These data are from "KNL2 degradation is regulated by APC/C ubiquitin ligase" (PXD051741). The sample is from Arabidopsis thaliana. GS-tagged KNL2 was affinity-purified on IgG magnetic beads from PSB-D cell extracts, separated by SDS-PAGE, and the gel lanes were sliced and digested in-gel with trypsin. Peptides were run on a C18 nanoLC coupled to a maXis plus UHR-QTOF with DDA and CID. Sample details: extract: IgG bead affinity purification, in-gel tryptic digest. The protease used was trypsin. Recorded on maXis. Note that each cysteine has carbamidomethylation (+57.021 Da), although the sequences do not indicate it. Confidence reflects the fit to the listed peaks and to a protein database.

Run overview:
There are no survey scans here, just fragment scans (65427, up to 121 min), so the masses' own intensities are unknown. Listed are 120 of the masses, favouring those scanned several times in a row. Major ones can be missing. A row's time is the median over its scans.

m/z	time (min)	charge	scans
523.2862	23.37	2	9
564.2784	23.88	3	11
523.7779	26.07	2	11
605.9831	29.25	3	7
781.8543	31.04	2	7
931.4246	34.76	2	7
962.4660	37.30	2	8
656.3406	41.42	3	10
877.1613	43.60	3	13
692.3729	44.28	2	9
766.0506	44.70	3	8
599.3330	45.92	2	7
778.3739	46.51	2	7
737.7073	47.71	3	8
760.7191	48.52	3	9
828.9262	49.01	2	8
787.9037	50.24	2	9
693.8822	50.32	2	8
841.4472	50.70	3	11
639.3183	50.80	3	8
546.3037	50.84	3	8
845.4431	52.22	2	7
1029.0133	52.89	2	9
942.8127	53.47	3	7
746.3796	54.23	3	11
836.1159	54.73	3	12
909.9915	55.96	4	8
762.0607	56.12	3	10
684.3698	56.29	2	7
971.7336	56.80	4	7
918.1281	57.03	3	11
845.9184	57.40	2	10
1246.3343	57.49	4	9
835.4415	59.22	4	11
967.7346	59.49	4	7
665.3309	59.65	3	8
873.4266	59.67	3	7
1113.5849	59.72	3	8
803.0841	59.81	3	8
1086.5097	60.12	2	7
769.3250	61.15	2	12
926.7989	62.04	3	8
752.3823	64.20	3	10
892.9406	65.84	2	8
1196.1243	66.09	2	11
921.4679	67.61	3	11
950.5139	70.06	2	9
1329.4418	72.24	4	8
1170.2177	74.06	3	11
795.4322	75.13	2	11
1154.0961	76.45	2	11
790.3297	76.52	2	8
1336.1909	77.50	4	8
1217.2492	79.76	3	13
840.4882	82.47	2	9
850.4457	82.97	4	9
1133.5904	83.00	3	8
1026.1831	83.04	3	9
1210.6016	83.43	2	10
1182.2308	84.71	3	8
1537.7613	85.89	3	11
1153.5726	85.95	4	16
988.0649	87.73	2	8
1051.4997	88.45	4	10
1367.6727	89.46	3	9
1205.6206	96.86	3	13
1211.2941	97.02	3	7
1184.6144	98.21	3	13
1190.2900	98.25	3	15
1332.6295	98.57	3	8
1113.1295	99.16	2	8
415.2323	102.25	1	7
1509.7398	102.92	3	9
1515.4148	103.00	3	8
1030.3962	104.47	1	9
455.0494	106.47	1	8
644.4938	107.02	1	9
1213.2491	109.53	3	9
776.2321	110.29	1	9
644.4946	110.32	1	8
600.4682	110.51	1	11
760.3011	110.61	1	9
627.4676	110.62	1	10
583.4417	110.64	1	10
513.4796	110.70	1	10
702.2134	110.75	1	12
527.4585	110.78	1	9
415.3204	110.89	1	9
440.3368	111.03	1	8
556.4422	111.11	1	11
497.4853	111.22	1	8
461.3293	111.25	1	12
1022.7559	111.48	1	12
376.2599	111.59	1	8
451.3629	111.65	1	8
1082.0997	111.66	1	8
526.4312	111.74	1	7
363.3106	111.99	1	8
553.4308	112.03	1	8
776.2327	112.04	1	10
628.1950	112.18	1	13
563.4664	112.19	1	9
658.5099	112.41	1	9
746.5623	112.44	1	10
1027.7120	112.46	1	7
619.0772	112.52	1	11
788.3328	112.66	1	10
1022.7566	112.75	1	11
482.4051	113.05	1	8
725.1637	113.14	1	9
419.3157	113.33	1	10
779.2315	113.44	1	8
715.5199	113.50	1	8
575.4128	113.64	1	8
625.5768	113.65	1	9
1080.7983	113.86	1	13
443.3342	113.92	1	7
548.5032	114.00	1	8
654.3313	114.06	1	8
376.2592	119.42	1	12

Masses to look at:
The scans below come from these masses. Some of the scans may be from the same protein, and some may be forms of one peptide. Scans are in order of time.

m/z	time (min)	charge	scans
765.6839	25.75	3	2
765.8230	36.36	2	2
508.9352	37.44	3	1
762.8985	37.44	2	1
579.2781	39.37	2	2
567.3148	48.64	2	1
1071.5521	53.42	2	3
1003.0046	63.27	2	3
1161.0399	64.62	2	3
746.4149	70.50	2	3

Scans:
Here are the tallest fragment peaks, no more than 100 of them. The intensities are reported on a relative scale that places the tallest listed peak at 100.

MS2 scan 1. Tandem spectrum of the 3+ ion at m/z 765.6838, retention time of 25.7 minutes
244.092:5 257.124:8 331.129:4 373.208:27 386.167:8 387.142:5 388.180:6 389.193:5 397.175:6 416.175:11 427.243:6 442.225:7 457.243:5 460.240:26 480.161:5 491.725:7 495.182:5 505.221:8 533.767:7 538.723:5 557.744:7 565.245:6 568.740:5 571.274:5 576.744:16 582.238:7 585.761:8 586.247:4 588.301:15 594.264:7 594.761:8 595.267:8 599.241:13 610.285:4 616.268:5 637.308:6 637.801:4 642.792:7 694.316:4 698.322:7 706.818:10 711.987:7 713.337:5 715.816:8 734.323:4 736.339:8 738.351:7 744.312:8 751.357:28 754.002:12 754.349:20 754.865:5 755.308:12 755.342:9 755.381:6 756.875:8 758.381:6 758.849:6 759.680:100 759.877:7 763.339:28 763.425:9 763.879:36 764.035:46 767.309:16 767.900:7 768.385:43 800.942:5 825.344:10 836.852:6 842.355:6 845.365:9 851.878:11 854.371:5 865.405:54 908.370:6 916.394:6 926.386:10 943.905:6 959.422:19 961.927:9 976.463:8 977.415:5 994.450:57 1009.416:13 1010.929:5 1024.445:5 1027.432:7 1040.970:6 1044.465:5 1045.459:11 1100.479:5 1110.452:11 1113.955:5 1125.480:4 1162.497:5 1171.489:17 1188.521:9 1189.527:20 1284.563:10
Identified fragments: y3 373.21; y4 460.24; y5 588.30; y6 751.36; y7 865.41; y8 994.45; b5 616.27; b7 842.36; b9 1044.47; b11 1188.52; b11++ 594.76; b13++ 715.82; b15++ 854.37; b17++ 961.93; y4-H2O 442.23; y5-NH3 571.27; y6-NH3 734.32; y8-NH3 977.42; b5-NH3 599.24; b7-NH3 825.34; b8-NH3 926.39; b9-NH3 1027.43; b10-NH3++ 557.74; b11-NH3 1171.49; b11-H2O++ 585.76; b11-NH3++ 586.25; b12-NH3 1284.56; b12-NH3++ 642.79; b13-H2O++ 706.82; b15-H2O++ 845.37; prec-H2O+++ 759.68; internal EN 244.09; b11++ iso1 595.27
Sequence: QSEDRPETTSGIENYQSPEK [0.99]
From: Tetratricopeptide repeat protein SKI3 (SKI3, F4I3Z5)

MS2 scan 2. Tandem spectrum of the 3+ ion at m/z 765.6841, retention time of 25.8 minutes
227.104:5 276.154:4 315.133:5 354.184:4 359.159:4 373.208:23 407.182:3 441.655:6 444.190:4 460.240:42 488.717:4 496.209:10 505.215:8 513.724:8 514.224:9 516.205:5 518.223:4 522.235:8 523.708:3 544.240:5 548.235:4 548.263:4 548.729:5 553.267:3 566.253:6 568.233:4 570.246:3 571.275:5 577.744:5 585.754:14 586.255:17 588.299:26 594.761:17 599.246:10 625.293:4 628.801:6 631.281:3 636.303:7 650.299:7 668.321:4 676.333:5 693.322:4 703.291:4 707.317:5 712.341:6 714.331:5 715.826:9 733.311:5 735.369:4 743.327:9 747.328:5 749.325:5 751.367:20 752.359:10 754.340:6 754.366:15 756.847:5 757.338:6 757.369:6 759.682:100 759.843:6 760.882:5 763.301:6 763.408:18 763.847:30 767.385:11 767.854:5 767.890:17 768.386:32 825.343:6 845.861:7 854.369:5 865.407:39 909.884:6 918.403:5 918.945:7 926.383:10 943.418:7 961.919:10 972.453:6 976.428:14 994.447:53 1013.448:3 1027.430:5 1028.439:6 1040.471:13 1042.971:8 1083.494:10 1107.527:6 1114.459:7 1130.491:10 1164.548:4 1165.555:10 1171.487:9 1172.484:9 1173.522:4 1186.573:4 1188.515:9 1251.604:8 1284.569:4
The same precursor as scan 1 and at about the same time. The peaks in common include that scan's b15++, b17++, y3, y4, y5, y6, y7 and y8.
Identified fragments: y2 276.15; y3 373.21; y4 460.24; y5 588.30; y6 751.37; y7 865.41; y8 994.45; y9 1107.53; y10 1164.55; y11 1251.60; y18++ 1040.47; b8 943.42; b10++ 566.25; b11 1188.52; b11++ 594.76; b13++ 715.83; b15++ 854.37; b16++ 918.40; b17++ 961.92; y5-NH3 571.28; y8-H2O 976.43; y8-H2O++ 488.72; b5-NH3 599.25; b7-NH3 825.34; b8-NH3 926.38; b9-NH3 1027.43; b9-H2O++ 513.72; b9-NH3++ 514.22; b10-NH3 1114.46; b11-NH3 1171.49; b11-H2O++ 585.75; b11-NH3++ 586.26; b12-NH3 1284.57; b13-NH3++ 707.32; b14-H2O++ 763.85; b15-NH3++ 845.86; b16-NH3++ 909.88; prec-H2O+++ 759.68; internal PE 227.10; b9-NH3 iso1 1028.44; b11-NH3 iso1 1172.48
Sequence: QSEDRPETTSGIENYQSPEK [0.99]
From: Tetratricopeptide repeat protein SKI3 (SKI3, F4I3Z5)

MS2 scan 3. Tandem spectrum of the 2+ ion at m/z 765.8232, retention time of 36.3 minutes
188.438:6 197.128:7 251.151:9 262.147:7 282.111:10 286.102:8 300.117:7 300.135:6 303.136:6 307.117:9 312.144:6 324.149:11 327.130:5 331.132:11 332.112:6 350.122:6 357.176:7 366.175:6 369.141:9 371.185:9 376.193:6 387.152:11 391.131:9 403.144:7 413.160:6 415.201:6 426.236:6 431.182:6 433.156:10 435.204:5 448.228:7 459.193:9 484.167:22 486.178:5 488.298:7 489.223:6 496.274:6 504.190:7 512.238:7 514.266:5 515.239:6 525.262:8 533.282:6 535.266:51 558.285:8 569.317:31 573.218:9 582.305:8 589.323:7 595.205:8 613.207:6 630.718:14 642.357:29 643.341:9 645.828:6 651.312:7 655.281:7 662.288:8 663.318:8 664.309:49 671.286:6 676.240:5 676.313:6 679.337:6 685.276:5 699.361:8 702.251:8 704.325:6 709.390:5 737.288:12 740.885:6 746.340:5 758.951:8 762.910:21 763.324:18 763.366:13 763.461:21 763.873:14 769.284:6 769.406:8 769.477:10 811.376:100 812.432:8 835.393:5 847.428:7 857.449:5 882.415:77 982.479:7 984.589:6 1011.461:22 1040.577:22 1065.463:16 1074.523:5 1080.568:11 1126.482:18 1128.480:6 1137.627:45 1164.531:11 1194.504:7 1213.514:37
Identified fragments: y4 535.27; y5 664.31; y6 811.38; y7 882.42; y8 1011.46; y9 1126.48; y10 1213.51; b3-H2O 300.12; b4-H2O 387.15; b7-H2O 702.25; internal SDEA 403.14; internal TSDE 433.16
Sequence: ESTSDEAFESCLR [0.99]
From: Tetratricopeptide repeat protein SKI3 (SKI3, F4I3Z5)

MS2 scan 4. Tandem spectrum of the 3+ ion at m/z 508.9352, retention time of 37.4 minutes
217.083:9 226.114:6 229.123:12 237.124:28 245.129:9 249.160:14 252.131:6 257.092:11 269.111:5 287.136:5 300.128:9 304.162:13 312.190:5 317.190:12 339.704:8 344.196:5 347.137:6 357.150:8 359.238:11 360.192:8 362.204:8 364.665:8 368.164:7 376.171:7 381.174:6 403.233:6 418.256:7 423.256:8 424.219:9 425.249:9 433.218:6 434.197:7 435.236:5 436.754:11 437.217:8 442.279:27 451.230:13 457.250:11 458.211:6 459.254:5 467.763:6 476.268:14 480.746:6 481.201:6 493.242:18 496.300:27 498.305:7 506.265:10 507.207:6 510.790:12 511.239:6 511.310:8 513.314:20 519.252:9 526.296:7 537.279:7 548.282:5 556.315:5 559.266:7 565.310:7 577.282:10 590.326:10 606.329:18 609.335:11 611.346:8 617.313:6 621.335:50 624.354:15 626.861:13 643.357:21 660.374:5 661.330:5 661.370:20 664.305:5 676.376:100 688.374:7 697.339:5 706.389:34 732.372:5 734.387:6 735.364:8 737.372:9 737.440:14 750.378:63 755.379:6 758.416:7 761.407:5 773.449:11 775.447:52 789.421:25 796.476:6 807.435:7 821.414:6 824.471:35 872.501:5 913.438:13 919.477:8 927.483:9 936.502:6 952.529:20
Identified fragments: y3 359.24; y4 496.30; y5 624.35; y6 737.44; y7 824.47; y8 952.53; y9++ 526.30; y8-H2O++ 467.76
Sequence: WSEAVQSLQHAIR [0.90]
From: Tetratricopeptide repeat protein SKI3 (SKI3, F4I3Z5)

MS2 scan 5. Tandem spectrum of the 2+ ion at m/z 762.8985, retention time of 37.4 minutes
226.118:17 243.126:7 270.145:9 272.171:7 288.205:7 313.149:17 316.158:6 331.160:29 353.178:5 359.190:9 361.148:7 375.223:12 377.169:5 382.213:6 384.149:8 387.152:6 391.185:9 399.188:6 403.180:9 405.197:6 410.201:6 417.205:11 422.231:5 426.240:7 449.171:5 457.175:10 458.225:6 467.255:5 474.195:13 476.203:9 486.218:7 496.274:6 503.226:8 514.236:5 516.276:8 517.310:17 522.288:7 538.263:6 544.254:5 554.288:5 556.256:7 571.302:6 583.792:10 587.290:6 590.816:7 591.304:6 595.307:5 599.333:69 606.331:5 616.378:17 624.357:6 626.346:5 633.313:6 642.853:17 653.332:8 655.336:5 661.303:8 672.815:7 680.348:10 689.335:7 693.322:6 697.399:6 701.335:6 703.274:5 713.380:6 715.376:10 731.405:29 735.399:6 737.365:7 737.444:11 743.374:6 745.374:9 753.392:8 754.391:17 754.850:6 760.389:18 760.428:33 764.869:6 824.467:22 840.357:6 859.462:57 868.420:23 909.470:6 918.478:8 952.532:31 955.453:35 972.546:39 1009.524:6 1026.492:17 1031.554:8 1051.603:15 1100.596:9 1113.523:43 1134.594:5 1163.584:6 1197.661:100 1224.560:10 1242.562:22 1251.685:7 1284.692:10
The same neutral mass as scan 4, in a different charge state and at about the same time. Recurring here: that scan's y5, y6, y7 and y8.
Identified fragments: y2 288.21; y5 624.36; y6 737.44; y7 824.47; y8 952.53; y9 1051.60; y11 1251.69; y11++ 626.35; b4 474.20; b6 701.34; b10++ 583.79; prec-NH3++ 754.39
Sequence: WSEAVQSLQHAIR [0.90]
From: Tetratricopeptide repeat protein SKI3 (SKI3, F4I3Z5)

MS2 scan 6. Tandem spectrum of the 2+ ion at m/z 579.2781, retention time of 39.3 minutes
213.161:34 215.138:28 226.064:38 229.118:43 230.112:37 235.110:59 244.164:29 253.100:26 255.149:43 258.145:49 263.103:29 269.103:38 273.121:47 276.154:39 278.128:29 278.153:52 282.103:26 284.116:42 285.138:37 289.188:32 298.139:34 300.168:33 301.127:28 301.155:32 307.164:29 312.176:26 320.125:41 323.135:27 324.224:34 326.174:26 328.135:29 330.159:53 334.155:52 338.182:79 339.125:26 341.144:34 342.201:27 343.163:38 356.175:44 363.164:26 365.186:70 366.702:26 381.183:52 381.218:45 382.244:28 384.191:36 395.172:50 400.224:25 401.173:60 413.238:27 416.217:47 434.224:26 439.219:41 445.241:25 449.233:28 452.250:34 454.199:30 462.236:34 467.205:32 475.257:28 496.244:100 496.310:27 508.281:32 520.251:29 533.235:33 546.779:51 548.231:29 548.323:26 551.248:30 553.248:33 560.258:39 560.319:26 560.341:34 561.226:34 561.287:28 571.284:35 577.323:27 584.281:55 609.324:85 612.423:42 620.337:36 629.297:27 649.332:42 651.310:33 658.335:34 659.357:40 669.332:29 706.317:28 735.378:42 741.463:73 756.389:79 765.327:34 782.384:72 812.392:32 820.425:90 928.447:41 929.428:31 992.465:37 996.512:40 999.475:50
Identified fragments: y2 276.15; y3 439.22; y4 496.24; y5 609.32; y6 756.39; y8 928.45; y9 999.48; b3 230.11; y2-H2O 258.15
Sequence: TGAGDFLGYEK [0.90]
From: Tetratricopeptide repeat protein SKI3 (SKI3, F4I3Z5)

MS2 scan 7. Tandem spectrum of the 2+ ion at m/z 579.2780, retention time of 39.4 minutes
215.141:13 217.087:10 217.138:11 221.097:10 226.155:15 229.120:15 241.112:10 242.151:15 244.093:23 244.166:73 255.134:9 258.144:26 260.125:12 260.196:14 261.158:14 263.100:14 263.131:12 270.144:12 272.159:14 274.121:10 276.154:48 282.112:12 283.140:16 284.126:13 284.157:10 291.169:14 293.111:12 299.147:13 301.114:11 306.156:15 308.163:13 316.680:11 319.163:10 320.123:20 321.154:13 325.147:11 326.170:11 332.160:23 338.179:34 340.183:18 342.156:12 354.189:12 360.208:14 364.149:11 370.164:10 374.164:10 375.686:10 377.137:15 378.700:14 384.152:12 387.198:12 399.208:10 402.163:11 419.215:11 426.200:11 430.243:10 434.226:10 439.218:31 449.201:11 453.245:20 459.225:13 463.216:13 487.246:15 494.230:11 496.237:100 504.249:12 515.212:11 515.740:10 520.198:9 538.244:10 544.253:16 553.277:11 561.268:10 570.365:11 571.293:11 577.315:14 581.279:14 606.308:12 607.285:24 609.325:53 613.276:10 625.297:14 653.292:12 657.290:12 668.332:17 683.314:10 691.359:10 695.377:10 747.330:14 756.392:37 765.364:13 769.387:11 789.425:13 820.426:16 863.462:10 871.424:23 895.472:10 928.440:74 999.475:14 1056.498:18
Same precursor as scan 6 and at about the same time. Shared peaks include scan 6's y2, y3, y4, y5, y6, y8 and y9.
Identified fragments: y2 276.15; y3 439.22; y4 496.24; y5 609.33; y6 756.39; y6++ 378.70; y7 871.42; y8 928.44; y9 999.48; y10 1056.50; b5 402.16; y2-H2O 258.14; b5-H2O 384.15; a5 374.16; internal AGD 244.09; internal GAGD 301.11; internal GDF 320.12; internal LGYE 463.22
Sequence: TGAGDFLGYEK [0.99]
From: Tetratricopeptide repeat protein SKI3 (SKI3, F4I3Z5)

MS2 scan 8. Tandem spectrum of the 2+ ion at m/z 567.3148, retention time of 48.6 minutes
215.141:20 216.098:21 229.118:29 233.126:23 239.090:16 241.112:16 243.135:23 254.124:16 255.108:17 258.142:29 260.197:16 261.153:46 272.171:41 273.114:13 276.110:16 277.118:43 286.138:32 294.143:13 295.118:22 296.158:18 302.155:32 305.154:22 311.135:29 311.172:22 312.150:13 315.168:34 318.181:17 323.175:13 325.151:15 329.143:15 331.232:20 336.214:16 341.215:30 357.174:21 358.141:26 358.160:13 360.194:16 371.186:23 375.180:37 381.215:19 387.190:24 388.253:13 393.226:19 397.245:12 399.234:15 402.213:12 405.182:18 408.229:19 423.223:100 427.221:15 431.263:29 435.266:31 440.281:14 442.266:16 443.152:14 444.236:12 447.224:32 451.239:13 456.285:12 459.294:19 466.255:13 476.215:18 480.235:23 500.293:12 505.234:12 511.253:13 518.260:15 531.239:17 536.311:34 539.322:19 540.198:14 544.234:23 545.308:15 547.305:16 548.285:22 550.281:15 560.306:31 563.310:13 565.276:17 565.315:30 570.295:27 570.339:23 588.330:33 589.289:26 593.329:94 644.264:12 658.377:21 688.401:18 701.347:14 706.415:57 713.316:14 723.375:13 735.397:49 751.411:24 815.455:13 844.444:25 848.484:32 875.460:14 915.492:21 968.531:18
Identified fragments: y2 260.20; y3 331.23; y4 459.29; y5 588.33; y6 735.40; y7 848.48; b3 286.14; y4-NH3 442.27; b4-H2O 381.22; a3 258.14
Sequence: GVELFEQALK [0.85]
From: Tetratricopeptide repeat protein SKI3 (SKI3, F4I3Z5)

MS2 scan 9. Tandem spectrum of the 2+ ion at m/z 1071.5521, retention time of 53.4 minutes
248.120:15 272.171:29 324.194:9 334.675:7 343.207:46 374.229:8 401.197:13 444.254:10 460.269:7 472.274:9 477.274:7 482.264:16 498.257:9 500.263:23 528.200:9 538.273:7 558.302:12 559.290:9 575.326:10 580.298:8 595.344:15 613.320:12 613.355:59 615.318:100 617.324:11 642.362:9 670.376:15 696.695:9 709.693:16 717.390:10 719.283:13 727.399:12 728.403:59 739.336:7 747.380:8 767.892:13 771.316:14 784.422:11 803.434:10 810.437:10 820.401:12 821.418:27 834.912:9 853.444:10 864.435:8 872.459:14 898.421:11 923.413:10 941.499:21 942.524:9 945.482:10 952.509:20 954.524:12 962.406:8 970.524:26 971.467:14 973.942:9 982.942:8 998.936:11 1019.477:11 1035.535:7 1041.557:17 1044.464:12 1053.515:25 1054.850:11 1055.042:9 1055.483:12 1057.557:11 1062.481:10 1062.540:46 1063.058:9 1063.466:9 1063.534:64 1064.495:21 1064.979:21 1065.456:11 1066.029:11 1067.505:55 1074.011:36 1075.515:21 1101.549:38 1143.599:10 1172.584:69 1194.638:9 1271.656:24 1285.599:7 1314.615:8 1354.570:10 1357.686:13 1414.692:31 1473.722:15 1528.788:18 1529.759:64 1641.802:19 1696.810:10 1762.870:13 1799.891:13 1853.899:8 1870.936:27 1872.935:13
Identified fragments: y2 272.17; y3 343.21; y4 444.25; y5 558.30; y6 615.32; y7 728.40; y9 941.50; y10 1101.55; y11 1172.58; y12 1271.66; y16 1529.76; b4 401.20; b5 500.26; b6 613.36; b7 670.38; b8 727.40; b9 784.42; b11 970.52; b12 1041.56; b15 1414.69; b19 1799.89; b20 1870.94; y8-NH3 810.44; b5-H2O 482.26; b6-H2O 595.34; b10-H2O 853.44; b11-H2O 952.51; b20-NH3 1853.90; a5 472.27; a11 942.52; prec-H2O++ 1062.54; prec-NH3++ 1063.06
Sequence: SALEVLGGGSVACNVIGNTAPR [0.99]
From: Tetratricopeptide repeat protein SKI3 (SKI3, F4I3Z5)

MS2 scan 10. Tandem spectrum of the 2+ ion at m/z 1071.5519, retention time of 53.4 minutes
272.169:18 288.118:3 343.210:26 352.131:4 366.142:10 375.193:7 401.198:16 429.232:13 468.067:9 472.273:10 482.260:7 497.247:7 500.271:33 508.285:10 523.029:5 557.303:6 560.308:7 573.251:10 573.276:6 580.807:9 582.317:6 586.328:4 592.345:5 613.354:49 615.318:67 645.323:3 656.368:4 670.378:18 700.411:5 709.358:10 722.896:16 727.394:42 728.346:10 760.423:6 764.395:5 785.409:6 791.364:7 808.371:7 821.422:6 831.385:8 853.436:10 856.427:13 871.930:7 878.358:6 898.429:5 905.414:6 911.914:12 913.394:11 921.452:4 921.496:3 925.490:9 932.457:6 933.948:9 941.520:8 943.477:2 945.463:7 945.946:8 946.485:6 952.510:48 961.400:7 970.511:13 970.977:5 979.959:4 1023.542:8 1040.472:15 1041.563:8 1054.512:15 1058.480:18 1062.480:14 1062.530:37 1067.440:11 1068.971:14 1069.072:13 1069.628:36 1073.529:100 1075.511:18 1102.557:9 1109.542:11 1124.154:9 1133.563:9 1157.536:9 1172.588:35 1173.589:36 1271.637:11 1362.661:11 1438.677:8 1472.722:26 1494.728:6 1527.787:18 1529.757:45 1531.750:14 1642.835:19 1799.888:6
The same precursor as scan 9 and at about the same time. Recurring here: scan 9's b19, y2, y3, y6, y9, y11, y12 and y16.
Identified fragments: y2 272.17; y3 343.21; y6 615.32; y9 941.52; y11 1172.59; y12 1271.64; y15 1472.72; y16 1529.76; y17 1642.84; b4 401.20; b5 500.27; b6 613.35; b7 670.38; b8 727.39; b11 970.51; b12 1041.56; b16 1527.79; b19 1799.89; y15-NH3++ 728.35; b5-H2O 482.26; b10-H2O 853.44; b11-H2O 952.51; b12-H2O 1023.54; a5 472.27; prec-H2O++ 1062.53; y11 iso1 1173.59
Sequence: SALEVLGGGSVACNVIGNTAPR [0.99]
From: Tetratricopeptide repeat protein SKI3 (SKI3, F4I3Z5)

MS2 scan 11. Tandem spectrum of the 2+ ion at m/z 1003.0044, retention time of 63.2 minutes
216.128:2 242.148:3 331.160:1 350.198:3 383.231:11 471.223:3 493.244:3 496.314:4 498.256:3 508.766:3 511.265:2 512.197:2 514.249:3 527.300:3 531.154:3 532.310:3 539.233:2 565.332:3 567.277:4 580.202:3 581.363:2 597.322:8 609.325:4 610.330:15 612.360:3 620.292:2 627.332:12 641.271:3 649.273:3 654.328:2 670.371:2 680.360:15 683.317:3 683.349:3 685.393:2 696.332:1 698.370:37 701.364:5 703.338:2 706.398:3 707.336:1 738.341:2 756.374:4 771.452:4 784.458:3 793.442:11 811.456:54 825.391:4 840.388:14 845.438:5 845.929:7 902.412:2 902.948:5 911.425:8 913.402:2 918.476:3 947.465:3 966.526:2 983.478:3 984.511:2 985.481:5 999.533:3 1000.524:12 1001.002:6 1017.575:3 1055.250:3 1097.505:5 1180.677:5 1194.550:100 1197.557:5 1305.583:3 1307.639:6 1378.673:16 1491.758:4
Identified fragments: y6 696.33; y8 840.39; y9 911.43; y10 1097.51; y11 1194.55; y12 1307.64; y12++ 654.33; y13 1378.67; y14 1491.76; y16++ 845.44; y17++ 902.95; b5 514.25; b6 627.33; b7 698.37; b8 811.46; y4-NH3 493.24; b6-H2O 609.33; b7-H2O 680.36; b8-H2O 793.44; internal PTLA 383.23; internal PTLAL 496.31
Sequence: SIDPTLALPWAGSADTYAR [0.99]
From: Tetratricopeptide repeat protein SKI3 (SKI3, F4I3Z5)

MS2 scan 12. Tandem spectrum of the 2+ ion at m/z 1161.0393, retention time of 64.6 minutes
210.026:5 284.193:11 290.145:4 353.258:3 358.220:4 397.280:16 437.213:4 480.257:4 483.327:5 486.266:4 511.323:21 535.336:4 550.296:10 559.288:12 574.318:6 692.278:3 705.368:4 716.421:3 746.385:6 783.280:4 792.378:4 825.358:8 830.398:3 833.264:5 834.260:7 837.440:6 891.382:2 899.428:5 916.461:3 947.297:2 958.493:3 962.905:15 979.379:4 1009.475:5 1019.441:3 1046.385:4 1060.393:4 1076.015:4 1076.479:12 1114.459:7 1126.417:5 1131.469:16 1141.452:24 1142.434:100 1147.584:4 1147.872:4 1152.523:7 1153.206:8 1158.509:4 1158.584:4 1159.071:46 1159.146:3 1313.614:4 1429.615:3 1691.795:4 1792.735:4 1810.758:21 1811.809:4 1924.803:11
Identified fragments: y2 290.15; y3 437.21; y4 550.30; y6 825.36; y8 1009.48; y16 1810.76; y17 1924.80; y17++ 962.91; y18++ 1019.44; b3 284.19; b4 397.28; b5 511.32; b8 837.44; y16-H2O 1792.74; a5 483.33; prec-NH3++ 1152.52
Sequence: AVLINPNDSDSGEALCDLFDR [0.90]
From: Tetratricopeptide repeat protein SKI3 (SKI3, F4I3Z5)

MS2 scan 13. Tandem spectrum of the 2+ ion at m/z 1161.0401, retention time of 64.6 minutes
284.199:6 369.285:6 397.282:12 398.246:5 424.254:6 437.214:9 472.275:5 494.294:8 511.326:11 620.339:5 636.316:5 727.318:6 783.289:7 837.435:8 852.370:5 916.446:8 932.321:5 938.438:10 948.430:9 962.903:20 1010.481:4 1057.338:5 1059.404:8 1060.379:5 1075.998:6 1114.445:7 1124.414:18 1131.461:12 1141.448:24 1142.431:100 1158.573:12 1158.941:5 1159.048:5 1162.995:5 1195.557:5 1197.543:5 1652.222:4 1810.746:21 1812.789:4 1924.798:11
The same precursor as scan 12 and at about the same time. The peaks in common include scan 12's b3, b4, b5, b8, y3, y16, y17 and y17++.
Identified fragments: y3 437.21; y7 938.44; y10 1195.56; y16 1810.75; y17 1924.80; y17++ 962.90; y19++ 1076.00; b3 284.20; b4 397.28; b5 511.33; b8 837.44; b5-NH3 494.29; a4 369.29
Sequence: AVLINPNDSDSGEALCDLFDR [0.90]
From: Tetratricopeptide repeat protein SKI3 (SKI3, F4I3Z5)

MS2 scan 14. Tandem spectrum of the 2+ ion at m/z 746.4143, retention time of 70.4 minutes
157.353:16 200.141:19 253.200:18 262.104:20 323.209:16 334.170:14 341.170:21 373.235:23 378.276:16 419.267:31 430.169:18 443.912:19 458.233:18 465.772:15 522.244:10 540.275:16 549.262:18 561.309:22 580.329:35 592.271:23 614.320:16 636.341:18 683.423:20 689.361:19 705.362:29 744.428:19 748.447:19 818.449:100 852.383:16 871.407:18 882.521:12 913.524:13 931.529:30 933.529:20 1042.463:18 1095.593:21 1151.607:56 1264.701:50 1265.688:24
Identified fragments: y6 592.27; y7 705.36; y8 818.45; y9 931.53; y11 1151.61; y12 1264.70; b5 561.31; y9-H2O 913.52; b3-H2O 323.21; a2 200.14
Sequence: NLLGYILLAGEGMK [0.90]
From: Tetratricopeptide repeat protein SKI3 (SKI3, F4I3Z5)

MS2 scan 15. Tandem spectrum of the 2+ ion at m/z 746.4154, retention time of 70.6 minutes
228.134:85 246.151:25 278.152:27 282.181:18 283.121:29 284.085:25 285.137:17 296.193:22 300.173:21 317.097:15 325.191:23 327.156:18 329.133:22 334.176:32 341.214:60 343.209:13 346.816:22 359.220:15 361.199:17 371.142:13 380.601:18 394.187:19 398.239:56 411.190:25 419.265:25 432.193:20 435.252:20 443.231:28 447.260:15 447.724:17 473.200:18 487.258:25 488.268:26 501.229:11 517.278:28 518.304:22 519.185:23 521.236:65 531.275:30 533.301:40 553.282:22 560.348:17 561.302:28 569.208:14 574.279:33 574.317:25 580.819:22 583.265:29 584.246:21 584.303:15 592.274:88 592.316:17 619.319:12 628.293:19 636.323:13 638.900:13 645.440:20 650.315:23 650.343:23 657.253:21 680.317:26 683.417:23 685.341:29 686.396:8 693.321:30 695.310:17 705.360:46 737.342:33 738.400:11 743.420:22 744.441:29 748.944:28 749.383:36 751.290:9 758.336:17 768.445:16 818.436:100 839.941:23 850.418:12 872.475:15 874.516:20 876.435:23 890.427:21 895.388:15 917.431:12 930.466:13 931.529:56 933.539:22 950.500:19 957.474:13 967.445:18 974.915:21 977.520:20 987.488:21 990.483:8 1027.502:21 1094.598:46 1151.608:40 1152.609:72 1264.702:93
The same precursor as scan 14 and at about the same time. Recurring here: that scan's b5, y6, y7, y8, y9, y11 and y12.
Identified fragments: y2 278.15; y5 521.24; y6 592.27; y7 705.36; y8 818.44; y9 931.53; y10 1094.60; y11 1151.61; y12 1264.70; b2 228.13; b3 341.21; b4 398.24; b5 561.30; internal LGY 334.18; internal LLGY 447.26
Sequence: NLLGYILLAGEGMK [0.99]
From: Tetratricopeptide repeat protein SKI3 (SKI3, F4I3Z5)

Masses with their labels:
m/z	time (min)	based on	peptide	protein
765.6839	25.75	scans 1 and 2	QSEDRPETTSGIENYQSPEK	SKI3
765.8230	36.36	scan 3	ESTSDEAFESCLR	SKI3
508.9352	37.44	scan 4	WSEAVQSLQHAIR	SKI3
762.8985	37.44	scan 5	WSEAVQSLQHAIR	SKI3
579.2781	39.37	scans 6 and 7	TGAGDFLGYEK	SKI3
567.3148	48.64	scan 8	GVELFEQALK	SKI3
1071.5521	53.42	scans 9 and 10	SALEVLGGGSVACNVIGNTAPR	SKI3
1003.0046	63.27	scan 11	SIDPTLALPWAGSADTYAR	SKI3
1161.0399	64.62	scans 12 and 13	AVLINPNDSDSGEALCDLFDR	SKI3
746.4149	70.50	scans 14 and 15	NLLGYILLAGEGMK	SKI3

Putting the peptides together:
- Scans 1, 2, 3, 4, 5, 6, 7, 8, 9, 10, 11, 12, 13, 14 and 15: 9 peptides of Tetratricopeptide repeat protein SKI3 (SKI3, F4I3Z5). These scans cover residues 79-99, 137-149, 208-217, 440-471, 715-725, 745-758, 782-803 and 1121-1140 of its 1168 residues.